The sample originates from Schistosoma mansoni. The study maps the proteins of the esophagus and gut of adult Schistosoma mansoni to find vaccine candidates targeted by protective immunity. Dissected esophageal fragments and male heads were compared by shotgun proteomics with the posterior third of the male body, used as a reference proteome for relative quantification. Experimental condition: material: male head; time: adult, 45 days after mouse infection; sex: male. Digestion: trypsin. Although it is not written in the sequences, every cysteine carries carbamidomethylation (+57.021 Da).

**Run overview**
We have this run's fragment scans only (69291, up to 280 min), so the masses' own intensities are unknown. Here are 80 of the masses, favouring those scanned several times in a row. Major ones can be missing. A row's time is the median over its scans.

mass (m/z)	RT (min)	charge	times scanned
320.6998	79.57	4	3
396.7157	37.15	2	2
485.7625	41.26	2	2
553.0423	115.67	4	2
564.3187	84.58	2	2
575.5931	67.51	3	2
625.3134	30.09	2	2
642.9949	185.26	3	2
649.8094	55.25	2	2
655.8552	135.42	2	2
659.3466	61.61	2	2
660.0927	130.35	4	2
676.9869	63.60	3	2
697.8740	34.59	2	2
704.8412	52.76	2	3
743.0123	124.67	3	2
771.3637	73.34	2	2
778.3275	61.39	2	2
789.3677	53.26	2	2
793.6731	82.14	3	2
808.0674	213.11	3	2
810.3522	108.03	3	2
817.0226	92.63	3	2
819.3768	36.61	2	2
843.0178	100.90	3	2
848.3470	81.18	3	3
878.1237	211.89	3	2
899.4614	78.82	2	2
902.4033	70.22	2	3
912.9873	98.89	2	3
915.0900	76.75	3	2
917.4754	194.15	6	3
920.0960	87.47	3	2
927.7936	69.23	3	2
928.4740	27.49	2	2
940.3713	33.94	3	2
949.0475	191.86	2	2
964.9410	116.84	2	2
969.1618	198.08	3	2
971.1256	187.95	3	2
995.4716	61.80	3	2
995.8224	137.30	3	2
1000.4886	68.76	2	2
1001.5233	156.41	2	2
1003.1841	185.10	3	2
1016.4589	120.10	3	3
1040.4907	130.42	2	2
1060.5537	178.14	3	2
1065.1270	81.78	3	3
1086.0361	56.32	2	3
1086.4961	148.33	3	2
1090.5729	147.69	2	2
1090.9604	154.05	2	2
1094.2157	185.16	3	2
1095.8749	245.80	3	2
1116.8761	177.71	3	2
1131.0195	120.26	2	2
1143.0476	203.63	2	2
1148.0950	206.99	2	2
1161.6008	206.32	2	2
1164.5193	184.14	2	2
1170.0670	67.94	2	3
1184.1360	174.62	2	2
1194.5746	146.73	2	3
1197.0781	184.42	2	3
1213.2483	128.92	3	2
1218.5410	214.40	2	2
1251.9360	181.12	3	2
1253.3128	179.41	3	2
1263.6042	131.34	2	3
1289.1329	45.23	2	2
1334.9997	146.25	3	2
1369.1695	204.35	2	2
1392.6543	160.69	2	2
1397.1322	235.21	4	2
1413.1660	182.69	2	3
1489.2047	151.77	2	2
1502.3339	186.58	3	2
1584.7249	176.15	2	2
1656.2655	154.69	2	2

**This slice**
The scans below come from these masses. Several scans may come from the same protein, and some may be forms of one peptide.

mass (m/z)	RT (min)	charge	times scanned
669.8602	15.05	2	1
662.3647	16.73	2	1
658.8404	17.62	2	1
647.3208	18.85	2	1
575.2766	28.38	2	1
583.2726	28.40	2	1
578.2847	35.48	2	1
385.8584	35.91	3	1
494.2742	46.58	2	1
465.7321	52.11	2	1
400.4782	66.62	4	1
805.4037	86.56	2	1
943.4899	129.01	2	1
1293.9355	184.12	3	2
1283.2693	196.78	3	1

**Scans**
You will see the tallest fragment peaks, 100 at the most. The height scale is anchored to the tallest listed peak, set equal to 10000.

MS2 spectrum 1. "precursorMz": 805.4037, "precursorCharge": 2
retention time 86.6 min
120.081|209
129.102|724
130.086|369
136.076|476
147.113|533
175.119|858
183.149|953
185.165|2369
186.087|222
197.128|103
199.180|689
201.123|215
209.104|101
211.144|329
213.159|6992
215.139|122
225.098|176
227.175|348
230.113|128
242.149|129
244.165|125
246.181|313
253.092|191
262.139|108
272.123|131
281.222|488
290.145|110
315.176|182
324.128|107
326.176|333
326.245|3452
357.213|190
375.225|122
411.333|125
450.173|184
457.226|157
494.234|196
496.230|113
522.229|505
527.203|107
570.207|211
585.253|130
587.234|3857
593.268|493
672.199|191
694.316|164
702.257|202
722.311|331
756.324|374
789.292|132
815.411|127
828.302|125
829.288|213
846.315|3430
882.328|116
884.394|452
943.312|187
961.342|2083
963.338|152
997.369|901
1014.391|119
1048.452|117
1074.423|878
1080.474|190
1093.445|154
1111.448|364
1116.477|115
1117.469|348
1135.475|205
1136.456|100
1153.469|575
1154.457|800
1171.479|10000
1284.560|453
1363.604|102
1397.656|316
Candidate: VILIPIDGSDHCDR
Confidence: very strong
Close rivals: none
From: Putative universal stress protein (G4VIW9)
Assigned peaks: 1171.48 is y_10, 213.16 is b_2, 587.23 is y_4, 326.25 is b_3, 846.32 is y_7, 185.17 is a_2, 961.34 is y_8, 183.15 is internal-IP-CO, 1074.42 is y_9, 175.12 is y_1, 1154.46 is y_10-NH3, 199.18 is internal-IL-CO, 1153.47 is y_10-H2O, 1284.56 is y_11, 227.18 is internal-IL, 211.14 is internal-IP, 1397.66 is y_12, 829.29 is y_7-NH3, 570.21 is y_4-NH3, 702.26 is y_5, 253.09 is internal-DH, 450.17 is y_3, 225.10 is internal-DH-CO, 789.29 is y_6, 585.25 is internal-PIDGSD, 828.30 is y_7-H2O, 290.15 is y_2

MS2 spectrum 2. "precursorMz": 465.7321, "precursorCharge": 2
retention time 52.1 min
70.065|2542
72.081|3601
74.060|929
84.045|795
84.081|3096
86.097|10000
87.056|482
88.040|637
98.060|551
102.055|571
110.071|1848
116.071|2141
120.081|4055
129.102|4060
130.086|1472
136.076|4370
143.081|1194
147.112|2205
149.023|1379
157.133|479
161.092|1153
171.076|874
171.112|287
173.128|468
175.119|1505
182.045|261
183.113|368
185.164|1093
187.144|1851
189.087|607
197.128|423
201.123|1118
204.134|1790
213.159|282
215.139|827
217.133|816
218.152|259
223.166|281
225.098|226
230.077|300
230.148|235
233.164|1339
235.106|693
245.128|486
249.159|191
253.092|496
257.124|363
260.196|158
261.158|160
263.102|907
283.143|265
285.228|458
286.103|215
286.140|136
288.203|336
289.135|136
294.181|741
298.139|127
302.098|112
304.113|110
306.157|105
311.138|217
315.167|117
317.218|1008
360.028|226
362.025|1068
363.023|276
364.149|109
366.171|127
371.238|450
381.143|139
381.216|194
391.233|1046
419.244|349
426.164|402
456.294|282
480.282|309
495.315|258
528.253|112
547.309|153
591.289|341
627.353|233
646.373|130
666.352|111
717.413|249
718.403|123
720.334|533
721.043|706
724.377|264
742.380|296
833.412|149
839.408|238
Candidate: STDFYLGK
Confidence: very strong
Close rivals: none
From: Large ribosomal subunit protein eL33 (G4LY60)
Assigned peaks: 86.10 is imm(L/I), 136.08 is imm(Y), 129.10 is y_1-H2O, 120.08 is imm(F), 84.08 is imm(K-NH3), 147.11 is y_1, 204.13 is y_2, 130.09 is y_1-NH3, 161.09 is a_2, 317.22 is y_3, 74.06 is imm(T), 171.08 is b_2-H2O, 88.04 is imm(D), 189.09 is b_2, 426.16 is internal-DFY, 480.28 is y_4, 742.38 is y_6, 627.35 is y_5, 286.10 is b_3-H2O, 304.11 is b_3, 364.15 is internal-TDF

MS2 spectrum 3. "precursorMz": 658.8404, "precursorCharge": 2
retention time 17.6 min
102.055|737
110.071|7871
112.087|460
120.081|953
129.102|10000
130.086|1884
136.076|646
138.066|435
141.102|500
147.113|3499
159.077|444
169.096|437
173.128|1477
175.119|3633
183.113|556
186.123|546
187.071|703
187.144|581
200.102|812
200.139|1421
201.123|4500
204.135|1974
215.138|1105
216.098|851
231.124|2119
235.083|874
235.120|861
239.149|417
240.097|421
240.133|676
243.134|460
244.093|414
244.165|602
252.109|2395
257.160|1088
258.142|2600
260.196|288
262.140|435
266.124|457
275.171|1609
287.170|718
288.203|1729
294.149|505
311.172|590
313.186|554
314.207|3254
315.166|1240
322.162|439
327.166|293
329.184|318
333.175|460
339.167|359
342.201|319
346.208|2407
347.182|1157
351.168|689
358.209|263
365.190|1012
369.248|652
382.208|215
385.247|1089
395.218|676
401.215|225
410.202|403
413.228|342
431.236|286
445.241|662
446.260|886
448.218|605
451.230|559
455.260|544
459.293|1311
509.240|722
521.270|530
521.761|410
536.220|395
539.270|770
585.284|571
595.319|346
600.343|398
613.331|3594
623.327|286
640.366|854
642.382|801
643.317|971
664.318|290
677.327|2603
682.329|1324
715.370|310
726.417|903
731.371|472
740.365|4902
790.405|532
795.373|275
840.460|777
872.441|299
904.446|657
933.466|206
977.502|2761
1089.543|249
Candidate: FKHNLPASAM[Oxidation]GK
Confidence: very strong
Close rivals: none
From: Large ribosomal subunit protein eL33 (G4LY60)
Assigned peaks: 129.10 is y_1-H2O, 110.07 is imm(H), 613.33 is y_7-CH4SO, 147.11 is y_1, 677.33 is y_7, 204.14 is y_2, 130.09 is y_1-NH3, 365.19 is internal-HNL, 120.08 is imm(F), 726.42 is y_8-CH4SO, 640.37 is b_5, 840.46 is y_9-CH4SO, 509.24 is y_5, 287.17 is y_3-CH4SO, 351.17 is y_3, 395.22 is b_3-H2O, 445.24 is y_5-CH4SO, 904.45 is y_9, 186.12 is y_2-H2O, 790.41 is y_8, 521.27 is y_10 2+, 339.17 is y_7 2+, 413.23 is b_3, 327.17 is internal-PASA, 623.33 is b_5-NH3, 358.21 is y_4-CH4SO

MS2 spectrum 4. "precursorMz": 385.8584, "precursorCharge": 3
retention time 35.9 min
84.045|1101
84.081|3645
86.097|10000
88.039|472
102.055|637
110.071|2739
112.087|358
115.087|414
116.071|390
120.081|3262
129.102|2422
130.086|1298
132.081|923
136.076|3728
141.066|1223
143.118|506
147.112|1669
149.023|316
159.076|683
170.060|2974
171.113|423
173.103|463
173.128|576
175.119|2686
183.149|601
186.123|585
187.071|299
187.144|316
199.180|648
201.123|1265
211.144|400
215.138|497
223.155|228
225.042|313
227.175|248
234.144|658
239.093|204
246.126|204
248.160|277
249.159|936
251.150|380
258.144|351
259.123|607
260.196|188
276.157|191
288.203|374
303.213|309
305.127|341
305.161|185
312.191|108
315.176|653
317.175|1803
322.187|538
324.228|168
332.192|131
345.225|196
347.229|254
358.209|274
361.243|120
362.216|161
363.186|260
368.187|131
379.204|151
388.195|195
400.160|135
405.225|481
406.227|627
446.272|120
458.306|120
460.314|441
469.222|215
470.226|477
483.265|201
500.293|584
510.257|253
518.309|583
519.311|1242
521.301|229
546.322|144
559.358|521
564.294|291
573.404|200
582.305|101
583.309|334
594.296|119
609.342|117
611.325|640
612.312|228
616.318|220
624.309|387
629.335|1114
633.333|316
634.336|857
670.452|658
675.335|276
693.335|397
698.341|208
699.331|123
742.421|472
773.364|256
Candidate: WYLENM[Oxidation]KR
Confidence: strong
Close rivals: none
From: Putative universal stress protein (G4VIW9)
Assigned peaks: 86.10 is imm(L/I), 136.08 is imm(Y), 84.08 is imm(K-NH3), 175.12 is y_1, 629.34 is y_5-CH4SO, 84.05 is imm(E-H2O), 102.06 is imm(E), 500.29 is y_4-CH4SO, 742.42 is y_6-CH4SO, 693.34 is y_5, 112.09 is imm(R-NH3), 303.21 is y_2, 564.29 is y_4, 675.34 is y_5-H2O

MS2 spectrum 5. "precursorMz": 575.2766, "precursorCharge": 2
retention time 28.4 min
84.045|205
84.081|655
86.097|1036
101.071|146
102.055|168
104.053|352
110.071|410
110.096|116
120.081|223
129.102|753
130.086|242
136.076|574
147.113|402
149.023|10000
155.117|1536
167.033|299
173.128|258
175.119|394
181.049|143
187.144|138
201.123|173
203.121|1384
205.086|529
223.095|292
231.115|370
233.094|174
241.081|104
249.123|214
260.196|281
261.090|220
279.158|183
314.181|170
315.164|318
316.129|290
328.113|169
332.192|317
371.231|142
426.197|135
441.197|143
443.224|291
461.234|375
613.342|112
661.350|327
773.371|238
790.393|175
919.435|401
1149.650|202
Candidate: VMEESIEQGK
Confidence: very strong
Close rivals: none
From: Putative universal stress protein (G4VIW9)
Assigned peaks: 203.12 is a_2, 86.10 is imm(L/I), 129.10 is y_1-H2O, 84.08 is imm(K-NH3), 147.11 is y_1, 919.44 is y_8, 461.23 is y_4, 231.12 is b_2, 104.05 is imm(M), 661.35 is y_6, 315.16 is y_3-NH3, 332.19 is y_3, 443.22 is y_4-H2O, 130.09 is y_1-NH3, 773.37 is y_7-NH3, 84.05 is imm(E-H2O), 790.39 is y_7, 314.18 is y_3-H2O, 102.06 is imm(E), 101.07 is imm(Q)

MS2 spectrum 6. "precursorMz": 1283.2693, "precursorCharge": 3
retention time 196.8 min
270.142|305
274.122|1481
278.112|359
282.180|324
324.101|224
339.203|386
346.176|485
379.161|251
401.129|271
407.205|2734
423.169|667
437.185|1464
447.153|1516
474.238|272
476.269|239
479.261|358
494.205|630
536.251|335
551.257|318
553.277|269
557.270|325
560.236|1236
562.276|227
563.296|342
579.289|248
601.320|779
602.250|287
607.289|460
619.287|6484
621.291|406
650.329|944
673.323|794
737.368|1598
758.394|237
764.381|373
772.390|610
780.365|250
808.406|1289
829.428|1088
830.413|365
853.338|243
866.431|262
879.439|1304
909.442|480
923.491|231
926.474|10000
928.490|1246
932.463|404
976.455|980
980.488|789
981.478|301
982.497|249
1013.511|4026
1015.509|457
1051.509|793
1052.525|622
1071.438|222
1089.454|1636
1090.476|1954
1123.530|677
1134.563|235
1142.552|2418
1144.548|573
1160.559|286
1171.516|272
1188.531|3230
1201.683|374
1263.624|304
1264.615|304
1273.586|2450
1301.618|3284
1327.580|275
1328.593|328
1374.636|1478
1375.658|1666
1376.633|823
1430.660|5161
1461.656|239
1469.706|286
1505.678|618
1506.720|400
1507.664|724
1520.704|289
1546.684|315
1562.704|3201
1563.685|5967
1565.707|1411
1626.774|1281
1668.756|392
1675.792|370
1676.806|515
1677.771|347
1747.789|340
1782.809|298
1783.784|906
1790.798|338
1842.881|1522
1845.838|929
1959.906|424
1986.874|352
Candidate: DTDCITFVHVIEPVYNTPAIGMTMESPPIPDMTR
Confidence: very strong
Close rivals: none
From: Putative universal stress protein (G4VIW9)
Assigned peaks: 926.47 is y_8, 619.29 is y_5, 1430.66 is b_12, 1013.51 is y_9, 1301.62 is b_11, 1188.53 is b_10, 1562.70 is y_14, 407.21 is y_3, 1273.59 is y_11, 1142.55 is y_10, 1089.45 is b_9, 1374.64 is y_12, 1626.77 is b_14, 829.43 is y_7, 1051.51 is b_18 2+, 1505.68 is y_13, 1676.81 is y_15 M+1, 909.44 is y_8-NH3, 339.20 is internal-PAIG, 1675.79 is y_15, 278.11 is internal-YN, 479.26 is internal-HVIE, 282.18 is internal-PAI, 602.25 is y_5-NH3, 379.16 is internal-YNT, 853.34 is b_7, 1461.66 is b_26 2+, 1134.56 is b_20-H2O 2+, 1071.44 is b_9-H2O
Probably mixed in: LCYVALDFEQEM[Oxidation]ATAASSSSLEK, 2+, precursor 1283.59. Ions: 274.12 is b_2, 437.19 is b_3, 476.27 is y_4, 536.25 is b_4, 607.29 is b_5, 737.37 is y_7, 808.41 is y_8, 879.44 is y_9, 980.49 is y_10

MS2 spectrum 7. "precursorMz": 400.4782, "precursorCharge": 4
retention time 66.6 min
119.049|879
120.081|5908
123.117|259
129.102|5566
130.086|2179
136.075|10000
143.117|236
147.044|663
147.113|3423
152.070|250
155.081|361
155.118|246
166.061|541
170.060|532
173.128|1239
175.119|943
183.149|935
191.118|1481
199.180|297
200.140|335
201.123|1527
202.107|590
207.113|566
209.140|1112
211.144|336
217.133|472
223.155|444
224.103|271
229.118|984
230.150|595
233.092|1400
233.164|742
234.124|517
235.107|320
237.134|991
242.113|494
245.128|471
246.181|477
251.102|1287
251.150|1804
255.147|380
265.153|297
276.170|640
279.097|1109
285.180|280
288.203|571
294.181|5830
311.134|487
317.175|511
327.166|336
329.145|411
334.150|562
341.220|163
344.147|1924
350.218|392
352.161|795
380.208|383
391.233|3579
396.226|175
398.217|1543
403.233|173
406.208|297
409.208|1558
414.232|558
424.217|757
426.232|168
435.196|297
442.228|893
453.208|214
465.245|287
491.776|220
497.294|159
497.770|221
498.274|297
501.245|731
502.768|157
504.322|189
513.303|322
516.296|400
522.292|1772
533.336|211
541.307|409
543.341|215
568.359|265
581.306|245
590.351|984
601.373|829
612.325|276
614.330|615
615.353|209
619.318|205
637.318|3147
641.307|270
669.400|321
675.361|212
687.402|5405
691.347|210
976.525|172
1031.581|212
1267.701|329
Candidate: AFLHVDTKPGSSLVK
Confidence: very strong
Close rivals: none
From: Putative universal stress protein (G4VIW9)
Assigned peaks: 120.08 is imm(F), 129.10 is y_1-H2O, 687.40 is y_7, 147.11 is y_1, 130.09 is y_1-NH3, 398.22 is internal-FLH, 191.12 is a_2, 590.35 is y_6, 442.23 is internal-DTKP, 352.16 is internal-HVD, 242.11 is internal-PGS, 246.18 is y_2, 329.15 is internal-PGSS, 516.30 is y_10 2+, 350.22 is internal-LHV, 1267.70 is y_12, 669.40 is y_7-H2O, 465.25 is internal-LHVD, 224.10 is internal-PGS-H2O, 453.21 is internal-HVDT, 1031.58 is y_10, 533.34 is y_5, 396.23 is prec-NH3 4+

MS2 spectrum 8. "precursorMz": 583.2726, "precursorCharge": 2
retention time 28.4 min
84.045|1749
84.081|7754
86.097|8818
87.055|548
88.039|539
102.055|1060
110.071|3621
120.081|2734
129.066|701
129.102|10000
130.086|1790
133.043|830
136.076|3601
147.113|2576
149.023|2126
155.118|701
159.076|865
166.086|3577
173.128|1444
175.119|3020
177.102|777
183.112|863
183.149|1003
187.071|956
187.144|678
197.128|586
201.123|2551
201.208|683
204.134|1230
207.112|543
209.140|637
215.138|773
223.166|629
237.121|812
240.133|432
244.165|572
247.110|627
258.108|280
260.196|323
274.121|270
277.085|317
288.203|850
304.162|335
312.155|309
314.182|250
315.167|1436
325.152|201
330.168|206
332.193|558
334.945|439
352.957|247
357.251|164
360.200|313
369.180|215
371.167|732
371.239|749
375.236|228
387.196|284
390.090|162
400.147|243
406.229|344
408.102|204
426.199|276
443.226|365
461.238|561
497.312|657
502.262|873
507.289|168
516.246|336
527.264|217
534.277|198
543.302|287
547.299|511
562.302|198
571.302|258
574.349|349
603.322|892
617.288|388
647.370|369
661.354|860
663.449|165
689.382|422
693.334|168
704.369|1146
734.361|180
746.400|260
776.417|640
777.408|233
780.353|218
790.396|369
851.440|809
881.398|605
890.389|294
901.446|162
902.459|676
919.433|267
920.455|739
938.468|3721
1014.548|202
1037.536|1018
Compared with scan 5, this peptide measures about 15.99 Da heavier. Recurring here: scan 5's y_1, y_3, y_4, y_6, y_7 and y_8. Moved by the same mass: that scan's b_2 to 247.11.
Candidate: VM[Oxidation]EESIEQGK
Confidence: very strong
Close rivals: none
From: Putative universal stress protein (G4VIW9)
Assigned peaks: 129.10 is y_1-H2O, 86.10 is imm(L/I), 84.08 is imm(K-NH3), 147.11 is y_1, 130.09 is y_1-NH3, 84.05 is imm(E-H2O), 315.17 is y_3-NH3, 204.13 is y_2, 102.06 is imm(E), 183.11 is b_2-CH4SO, 661.35 is y_6, 247.11 is b_2, 461.24 is y_4, 332.19 is y_3, 790.40 is y_7, 443.23 is y_4-H2O, 312.16 is b_3-CH4SO, 919.43 is y_8, 314.18 is y_3-H2O
Probably mixed in: KVSFTGSVAGGR, 2+, precursor 583.32. Ions: 175.12 is y_1, 360.20 is y_4, 603.32 is y_7, 704.37 is y_8, 851.44 is y_9, 938.47 is y_10, 1037.54 is y_11

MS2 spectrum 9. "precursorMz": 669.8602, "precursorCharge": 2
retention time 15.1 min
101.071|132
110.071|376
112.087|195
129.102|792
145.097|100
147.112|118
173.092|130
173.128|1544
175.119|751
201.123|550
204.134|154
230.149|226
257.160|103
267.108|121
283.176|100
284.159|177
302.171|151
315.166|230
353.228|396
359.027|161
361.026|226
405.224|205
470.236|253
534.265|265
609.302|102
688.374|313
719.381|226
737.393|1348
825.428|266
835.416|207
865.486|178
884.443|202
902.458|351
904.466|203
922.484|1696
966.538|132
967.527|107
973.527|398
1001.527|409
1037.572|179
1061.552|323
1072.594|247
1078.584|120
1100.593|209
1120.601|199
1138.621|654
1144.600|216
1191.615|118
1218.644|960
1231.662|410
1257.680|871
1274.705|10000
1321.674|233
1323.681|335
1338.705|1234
Candidate: IM[Oxidation]RPHGNSGVVR
Confidence: strong
Close rivals: none
From: Large ribosomal subunit protein eL33 (G4LY60)
Assigned peaks: 922.48 is y_9, 1338.71 is prec, 175.12 is y_1, 1001.53 is b_10-CH4SO, 353.23 is b_3-CH4SO, 110.07 is imm(H), 902.46 is b_9-CH4SO, 1061.55 is y_10-NH3, 688.37 is y_7, 825.43 is y_8, 1100.59 is b_11-CH4SO, 904.47 is y_9-H2O, 112.09 is imm(R-NH3), 1078.58 is y_10, 257.16 is y_2-NH3
Probably mixed in: TVTATKPGLHEGK, 2+, precursor 669.88. Ions: 147.11 is y_1, 201.12 is b_2, 204.13 is y_2, 302.17 is b_3, 470.24 is y_4, 737.39 is y_7, 865.49 is y_8, 966.54 is y_9, 1037.57 is y_10, 1138.62 is y_11

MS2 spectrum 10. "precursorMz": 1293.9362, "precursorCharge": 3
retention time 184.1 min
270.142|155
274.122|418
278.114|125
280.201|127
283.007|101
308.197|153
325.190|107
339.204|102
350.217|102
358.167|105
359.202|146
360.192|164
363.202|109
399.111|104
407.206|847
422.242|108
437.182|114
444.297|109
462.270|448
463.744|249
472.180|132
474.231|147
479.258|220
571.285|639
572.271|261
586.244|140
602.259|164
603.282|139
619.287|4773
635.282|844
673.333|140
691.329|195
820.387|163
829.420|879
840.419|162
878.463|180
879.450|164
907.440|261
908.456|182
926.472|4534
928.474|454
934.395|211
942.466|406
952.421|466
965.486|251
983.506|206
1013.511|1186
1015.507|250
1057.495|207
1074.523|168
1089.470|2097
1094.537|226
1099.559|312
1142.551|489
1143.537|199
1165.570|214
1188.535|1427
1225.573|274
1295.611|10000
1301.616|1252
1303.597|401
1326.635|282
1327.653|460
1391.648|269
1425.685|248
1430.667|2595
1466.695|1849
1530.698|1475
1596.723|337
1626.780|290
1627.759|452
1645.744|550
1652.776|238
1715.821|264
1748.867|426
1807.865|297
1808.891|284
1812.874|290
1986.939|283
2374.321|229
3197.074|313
Compared with scan 6, this peptide measures about 32.00 Da heavier. The peaks in common include scan 6's b_12, b_14, y_3, y_5, y_7, y_8, y_9 and y_10.
Candidate: DTDCITFVHVIEPVYNTPAIGM[Oxidation]TM[Oxidation]ESPPIPDMTR
Confidence: strong
Close rivals: none
From: Putative universal stress protein (G4VIW9)
Assigned peaks: 619.29 is y_5, 926.47 is y_8, 1430.67 is b_12, 1089.47 is b_9, 1530.70 is y_14-CH4SO, 1188.54 is b_10, 1301.62 is b_11, 1013.51 is y_9, 829.42 is y_7, 407.21 is y_3, 1142.55 is y_10, 952.42 is b_8, 274.12 is internal-CI, 1626.78 is b_14, 1986.94 is b_17-H2O, 1326.64 is y_12-CH4SO, 1225.57 is y_22 2+, 463.74 is y_8 2+, 479.26 is internal-HVIE, 934.40 is b_8-H2O, 1143.54 is b_20 2+, 908.46 is y_8-H2O, 360.19 is internal-PVY, 602.26 is y_5-NH3, 308.20 is internal-PPI, 278.11 is internal-YN, 350.22 is internal-HVI, 339.20 is internal-PAIG

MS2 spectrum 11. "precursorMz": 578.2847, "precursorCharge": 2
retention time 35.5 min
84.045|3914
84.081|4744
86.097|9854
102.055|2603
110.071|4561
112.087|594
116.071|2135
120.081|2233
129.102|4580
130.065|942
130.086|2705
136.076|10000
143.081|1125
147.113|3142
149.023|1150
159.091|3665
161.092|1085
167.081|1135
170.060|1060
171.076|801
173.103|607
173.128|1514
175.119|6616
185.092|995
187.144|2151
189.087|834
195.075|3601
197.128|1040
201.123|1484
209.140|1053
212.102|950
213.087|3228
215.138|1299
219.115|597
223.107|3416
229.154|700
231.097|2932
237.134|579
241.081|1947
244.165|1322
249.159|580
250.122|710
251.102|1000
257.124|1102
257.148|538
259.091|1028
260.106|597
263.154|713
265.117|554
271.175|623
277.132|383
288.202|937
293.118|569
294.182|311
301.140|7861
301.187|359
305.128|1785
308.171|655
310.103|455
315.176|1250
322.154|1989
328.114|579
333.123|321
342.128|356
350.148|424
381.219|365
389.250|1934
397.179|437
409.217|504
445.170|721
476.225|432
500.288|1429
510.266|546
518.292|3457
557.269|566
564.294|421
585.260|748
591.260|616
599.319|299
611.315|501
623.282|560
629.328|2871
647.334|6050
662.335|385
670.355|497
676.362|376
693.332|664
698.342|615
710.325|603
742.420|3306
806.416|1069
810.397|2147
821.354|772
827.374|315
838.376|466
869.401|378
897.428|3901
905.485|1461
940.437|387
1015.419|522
The same neutral mass as scan 4, at another charge and at about the same time. Shared peaks include that scan's y_1, y_4 and y_5.
Candidate: WYLENM[Oxidation]KR
Confidence: very strong
Close rivals: none
From: Putative universal stress protein (G4VIW9)
Assigned peaks: 136.08 is imm(Y), 86.10 is imm(L/I), 175.12 is y_1, 84.08 is imm(K-NH3), 84.05 is imm(E-H2O), 159.09 is imm(W), 742.42 is y_6-CH4SO, 102.06 is imm(E), 322.15 is a_2, 905.49 is y_7-CH4SO, 806.42 is y_6, 693.33 is y_5, 112.09 is imm(R-NH3), 350.15 is b_2, 564.29 is y_4
Probably mixed in: EESYEETIR, 2+, precursor 578.26. Ions: 259.09 is b_2, 288.20 is y_2, 389.25 is y_3, 518.29 is y_4, 647.33 is y_5, 810.40 is y_6, 897.43 is y_7

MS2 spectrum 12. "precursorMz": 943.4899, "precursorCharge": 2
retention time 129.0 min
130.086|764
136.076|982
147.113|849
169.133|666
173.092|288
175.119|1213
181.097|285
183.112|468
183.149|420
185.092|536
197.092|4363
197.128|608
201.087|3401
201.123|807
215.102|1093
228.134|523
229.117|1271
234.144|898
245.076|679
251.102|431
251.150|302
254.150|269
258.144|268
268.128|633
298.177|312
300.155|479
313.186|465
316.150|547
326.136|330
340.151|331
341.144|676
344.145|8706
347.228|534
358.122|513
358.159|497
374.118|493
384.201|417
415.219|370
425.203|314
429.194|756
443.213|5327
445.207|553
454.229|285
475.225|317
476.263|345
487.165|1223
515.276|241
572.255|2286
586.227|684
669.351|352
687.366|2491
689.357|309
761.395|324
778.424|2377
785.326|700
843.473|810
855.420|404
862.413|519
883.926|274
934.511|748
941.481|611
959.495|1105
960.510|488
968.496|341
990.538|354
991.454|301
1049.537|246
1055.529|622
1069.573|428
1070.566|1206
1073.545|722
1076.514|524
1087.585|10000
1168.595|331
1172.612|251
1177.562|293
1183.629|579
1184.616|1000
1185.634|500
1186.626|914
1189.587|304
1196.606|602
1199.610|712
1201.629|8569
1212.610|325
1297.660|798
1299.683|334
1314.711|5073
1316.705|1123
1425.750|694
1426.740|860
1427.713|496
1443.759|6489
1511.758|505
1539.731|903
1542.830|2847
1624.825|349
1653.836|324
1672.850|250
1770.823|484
Candidate: [Acetyl]-TAEVEINPFRPGGELSK
Confidence: very strong
Close rivals: none
From: Uncharacterized protein (G4M005)
Assigned peaks: 1087.59 is y_10, 344.15 is b_3, 1201.63 is y_11, 1443.76 is y_13, 443.21 is b_4, 1314.71 is y_12, 197.09 is b_2-H2O, 201.09 is internal-AE, 1542.83 is y_14, 687.37 is y_7, 572.26 is b_5, 229.12 is internal-EV, 1070.57 is y_10-NH3, 215.10 is b_2, 1184.62 is y_11-NH3, 1539.73 is b_14, 234.14 is y_2, 1426.74 is y_13-NH3, 147.11 is y_1, 843.47 is y_8, 201.12 is internal-LS, 130.09 is y_1-NH3, 429.19 is internal-AEVE, 1199.61 is b_10, 1425.75 is y_13-H2O, 341.14 is internal-PGGE, 1183.63 is y_11-H2O, 316.15 is a_3, 347.23 is y_3, 228.13 is internal-IN, 358.16 is internal-EVE, 300.16 is internal-AEV, 183.11 is internal-LS-H2O, 1069.57 is y_10-H2O, 415.22 is a_4, 990.54 is y_9, 669.35 is y_7-H2O, 340.15 is internal-EVE-H2O, 326.14 is b_3-H2O, 425.20 is b_4-H2O, 173.09 is internal-AE-CO, 454.23 is internal-EINP, 515.28 is y_5-H2O

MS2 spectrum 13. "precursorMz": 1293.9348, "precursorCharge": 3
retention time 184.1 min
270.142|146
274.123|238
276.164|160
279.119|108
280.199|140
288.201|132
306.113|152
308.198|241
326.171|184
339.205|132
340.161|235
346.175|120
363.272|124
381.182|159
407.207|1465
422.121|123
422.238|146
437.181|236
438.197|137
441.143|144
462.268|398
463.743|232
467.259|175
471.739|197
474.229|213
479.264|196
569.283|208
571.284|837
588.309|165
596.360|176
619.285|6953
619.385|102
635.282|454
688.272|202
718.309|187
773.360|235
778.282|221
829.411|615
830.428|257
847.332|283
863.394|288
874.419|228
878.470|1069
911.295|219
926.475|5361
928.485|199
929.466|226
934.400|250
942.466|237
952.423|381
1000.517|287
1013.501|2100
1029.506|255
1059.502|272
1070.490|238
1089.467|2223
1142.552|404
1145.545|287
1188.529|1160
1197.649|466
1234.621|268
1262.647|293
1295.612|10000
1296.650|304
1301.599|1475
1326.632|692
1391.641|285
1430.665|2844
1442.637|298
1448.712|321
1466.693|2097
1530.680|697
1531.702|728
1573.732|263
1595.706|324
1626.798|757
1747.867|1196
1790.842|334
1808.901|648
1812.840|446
The same precursor as scan 10 and at about the same time. Recurring here: scan 10's b_14, y_3, y_5, y_7, y_8, y_8 2+, y_9 and y_10.
Candidate: DTDCITFVHVIEPVYNTPAIGM[Oxidation]TM[Oxidation]ESPPIPDMTR
Confidence: strong
Close rivals: none
From: Putative universal stress protein (G4VIW9)
Assigned peaks: 619.29 is y_5, 926.48 is y_8, 1430.67 is b_12, 1089.47 is b_9, 1013.50 is y_9, 1301.60 is b_11, 407.21 is y_3, 1188.53 is b_10, 1626.80 is b_14, 1326.63 is y_12-CH4SO, 829.41 is y_7, 1142.55 is y_10, 952.42 is b_8, 934.40 is b_8-H2O, 308.20 is internal-PPI, 274.12 is internal-CI, 463.74 is y_8 2+, 688.27 is b_6-H2O, 479.26 is internal-HVIE, 326.17 is internal-EPV, 276.16 is y_2, 306.11 is internal-GM[Oxidation]T, 339.21 is internal-PAIG

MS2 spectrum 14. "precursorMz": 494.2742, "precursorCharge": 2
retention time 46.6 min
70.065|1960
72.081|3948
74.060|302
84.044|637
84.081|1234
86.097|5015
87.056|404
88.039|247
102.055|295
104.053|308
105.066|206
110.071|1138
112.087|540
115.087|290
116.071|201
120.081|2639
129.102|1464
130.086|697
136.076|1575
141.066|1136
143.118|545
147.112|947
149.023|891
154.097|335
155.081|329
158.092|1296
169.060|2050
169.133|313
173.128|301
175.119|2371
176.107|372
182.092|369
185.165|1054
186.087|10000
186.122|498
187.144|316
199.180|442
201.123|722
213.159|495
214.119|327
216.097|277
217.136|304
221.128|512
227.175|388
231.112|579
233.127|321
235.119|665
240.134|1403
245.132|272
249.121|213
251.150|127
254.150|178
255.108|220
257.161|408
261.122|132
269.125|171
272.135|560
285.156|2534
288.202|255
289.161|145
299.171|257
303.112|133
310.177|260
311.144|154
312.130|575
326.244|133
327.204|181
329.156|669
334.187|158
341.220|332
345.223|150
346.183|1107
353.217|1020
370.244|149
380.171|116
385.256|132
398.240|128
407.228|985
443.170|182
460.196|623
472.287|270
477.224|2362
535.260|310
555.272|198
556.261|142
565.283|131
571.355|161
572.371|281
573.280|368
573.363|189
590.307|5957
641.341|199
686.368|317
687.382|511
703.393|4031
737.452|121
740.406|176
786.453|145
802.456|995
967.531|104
Candidate: ANVILMGNR
Confidence: very strong
Close rivals: none
From: Putative universal stress protein (G4VIW9)
Assigned peaks: 186.09 is b_2, 590.31 is y_5, 86.10 is imm(L/I), 703.39 is y_6, 72.08 is imm(V), 285.16 is b_3, 175.12 is y_1, 477.22 is y_4, 169.06 is b_2-NH3, 158.09 is a_2, 346.18 is y_3, 185.17 is internal-VI-CO, 802.46 is y_7, 329.16 is y_3-NH3, 460.20 is y_4-NH3, 272.14 is y_2-NH3, 112.09 is imm(R-NH3), 186.12 is internal-NV-CO, 213.16 is internal-VI, 199.18 is internal-IL-CO, 257.16 is a_3, 87.06 is imm(N), 227.18 is internal-IL, 573.28 is y_5-NH3, 214.12 is internal-NV, 686.37 is y_6-NH3, 104.05 is imm(M), 217.14 is internal-LM-CO, 245.13 is internal-LM, 327.20 is internal-NVI, 370.24 is a_4, 289.16 is y_2, 303.11 is internal-MGN, 326.24 is internal-VIL, 398.24 is b_4

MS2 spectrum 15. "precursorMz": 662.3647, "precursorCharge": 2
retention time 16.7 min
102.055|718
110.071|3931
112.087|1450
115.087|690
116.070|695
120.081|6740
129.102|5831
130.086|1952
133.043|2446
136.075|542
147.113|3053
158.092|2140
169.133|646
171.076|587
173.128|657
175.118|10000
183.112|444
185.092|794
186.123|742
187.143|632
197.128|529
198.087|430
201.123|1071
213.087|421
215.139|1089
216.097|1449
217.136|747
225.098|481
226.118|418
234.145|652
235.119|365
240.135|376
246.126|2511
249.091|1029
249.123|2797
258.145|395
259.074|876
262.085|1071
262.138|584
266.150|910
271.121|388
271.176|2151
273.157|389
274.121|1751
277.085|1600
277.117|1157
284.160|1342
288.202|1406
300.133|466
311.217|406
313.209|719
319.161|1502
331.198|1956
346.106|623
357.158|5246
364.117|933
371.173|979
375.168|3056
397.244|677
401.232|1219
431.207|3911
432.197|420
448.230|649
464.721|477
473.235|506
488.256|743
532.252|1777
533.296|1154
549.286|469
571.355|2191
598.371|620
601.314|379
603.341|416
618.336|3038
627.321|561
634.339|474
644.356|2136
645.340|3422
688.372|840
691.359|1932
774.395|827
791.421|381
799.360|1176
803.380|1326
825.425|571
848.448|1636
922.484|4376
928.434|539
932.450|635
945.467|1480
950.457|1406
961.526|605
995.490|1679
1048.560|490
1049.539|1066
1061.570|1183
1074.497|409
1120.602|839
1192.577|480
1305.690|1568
Candidate: IMRPHGNSGVVR picked at isotope +1
Confidence: very strong
Close rivals: none
From: Large ribosomal subunit protein eL33 (G4LY60)
Assigned peaks: 175.12 is y_1, 922.48 is y_9, 110.07 is imm(H), 158.09 is y_1-NH3, 112.09 is imm(R-NH3), 950.46 is b_9, 401.23 is b_3, 1049.54 is b_10, 688.37 is y_7, 217.14 is a_2, 932.45 is b_9-H2O, 825.43 is y_8

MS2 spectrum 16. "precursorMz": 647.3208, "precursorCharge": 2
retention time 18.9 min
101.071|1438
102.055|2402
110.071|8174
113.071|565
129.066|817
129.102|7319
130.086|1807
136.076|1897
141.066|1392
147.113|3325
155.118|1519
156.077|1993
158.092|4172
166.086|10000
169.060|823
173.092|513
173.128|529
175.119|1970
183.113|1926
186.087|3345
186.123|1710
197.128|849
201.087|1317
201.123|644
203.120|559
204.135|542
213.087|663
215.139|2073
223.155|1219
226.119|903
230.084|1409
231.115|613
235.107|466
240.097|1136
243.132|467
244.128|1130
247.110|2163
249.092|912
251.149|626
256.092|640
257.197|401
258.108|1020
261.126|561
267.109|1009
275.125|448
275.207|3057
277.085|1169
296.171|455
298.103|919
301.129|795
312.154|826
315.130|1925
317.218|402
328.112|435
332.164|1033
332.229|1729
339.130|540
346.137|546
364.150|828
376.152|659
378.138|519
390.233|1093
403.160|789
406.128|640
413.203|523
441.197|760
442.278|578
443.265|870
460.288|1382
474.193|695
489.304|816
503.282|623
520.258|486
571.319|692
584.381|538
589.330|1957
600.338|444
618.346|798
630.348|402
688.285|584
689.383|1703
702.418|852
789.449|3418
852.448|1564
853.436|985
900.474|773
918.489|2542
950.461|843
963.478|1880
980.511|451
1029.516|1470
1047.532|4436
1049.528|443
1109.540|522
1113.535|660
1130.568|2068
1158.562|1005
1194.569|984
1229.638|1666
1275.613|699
Relative to scan 8, the neutral mass is about 128.10 Da heavier. The peaks in common include scan 8's b_2 and y_1. Moved by the same mass: scan 8's y_2 to 332.23 (y_3 here), y_3 to 460.29 (y_4 here), y_4 to 589.33 (y_5 here), y_6 to 789.45 (y_7 here), y_7 to 918.49 (y_8 here).
Candidate: VM[Oxidation]EESIEQGKK
Confidence: very strong
Close rivals: none
From: Putative universal stress protein (G4VIW9)
Assigned peaks: 129.10 is y_1-H2O, 1047.53 is y_9, 789.45 is y_7, 147.11 is y_1, 275.21 is y_2, 918.49 is y_8, 102.06 is imm(E), 247.11 is b_2, 1130.57 is y_10-CH4SO, 589.33 is y_5, 183.11 is b_2-CH4SO, 315.13 is internal-EQG, 130.09 is y_1-NH3, 332.23 is y_3, 1029.52 is y_9-H2O, 101.07 is imm(Q), 460.29 is y_4, 1194.57 is y_10, 443.27 is y_4-NH3, 702.42 is y_6, 312.15 is b_3-CH4SO, 900.47 is y_8-H2O, 441.20 is b_4-CH4SO, 571.32 is y_5-H2O, 376.15 is b_3, 406.13 is internal-M[Oxidation]EE, 442.28 is y_4-H2O, 257.20 is y_2-H2O

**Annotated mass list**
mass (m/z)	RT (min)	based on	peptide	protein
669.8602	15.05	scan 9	IM[Oxidation]RPHGNSGVVR	Large ribosomal subunit protein eL33 (G4LY60)
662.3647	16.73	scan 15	IMRPHGNSGVVR picked at isotope +1	Large ribosomal subunit protein eL33 (G4LY60)
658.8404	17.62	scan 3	FKHNLPASAM[Oxidation]GK	Large ribosomal subunit protein eL33 (G4LY60)
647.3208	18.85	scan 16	VM[Oxidation]EESIEQGKK	Putative universal stress protein (G4VIW9)
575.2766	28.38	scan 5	VMEESIEQGK	Putative universal stress protein (G4VIW9)
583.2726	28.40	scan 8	VM[Oxidation]EESIEQGK	Putative universal stress protein (G4VIW9)
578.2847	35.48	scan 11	WYLENM[Oxidation]KR	Putative universal stress protein (G4VIW9)
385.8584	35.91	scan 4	WYLENM[Oxidation]KR	Putative universal stress protein (G4VIW9)
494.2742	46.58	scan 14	ANVILMGNR	Putative universal stress protein (G4VIW9)
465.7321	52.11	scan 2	STDFYLGK	Large ribosomal subunit protein eL33 (G4LY60)
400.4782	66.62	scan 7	AFLHVDTKPGSSLVK	Putative universal stress protein (G4VIW9)
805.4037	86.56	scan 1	VILIPIDGSDHCDR	Putative universal stress protein (G4VIW9)
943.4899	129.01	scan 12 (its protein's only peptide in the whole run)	[Acetyl]-TAEVEINPFRPGGELSK	Uncharacterized protein (G4M005) (rests on one peptide)
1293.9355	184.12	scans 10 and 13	DTDCITFVHVIEPVYNTPAIGM[Oxidation]TM[Oxidation]ESPPIPDMTR	Putative universal stress protein (G4VIW9)
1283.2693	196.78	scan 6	DTDCITFVHVIEPVYNTPAIGMTMESPPIPDMTR	Putative universal stress protein (G4VIW9)

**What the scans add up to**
- Scans 1, 4, 5, 6, 7, 8, 10, 11, 13, 14 and 16: 7 peptides of Putative universal stress protein (G4VIW9). These scans cover residues 10-23, 27-79, 97-111 and 118-126 of its 160 residues.
- Scans 2, 3, 9 and 15: 3 peptides of Large ribosomal subunit protein eL33 (G4LY60). These scans cover residues 55-62, 92-103 and 106-117 of its 128 residues.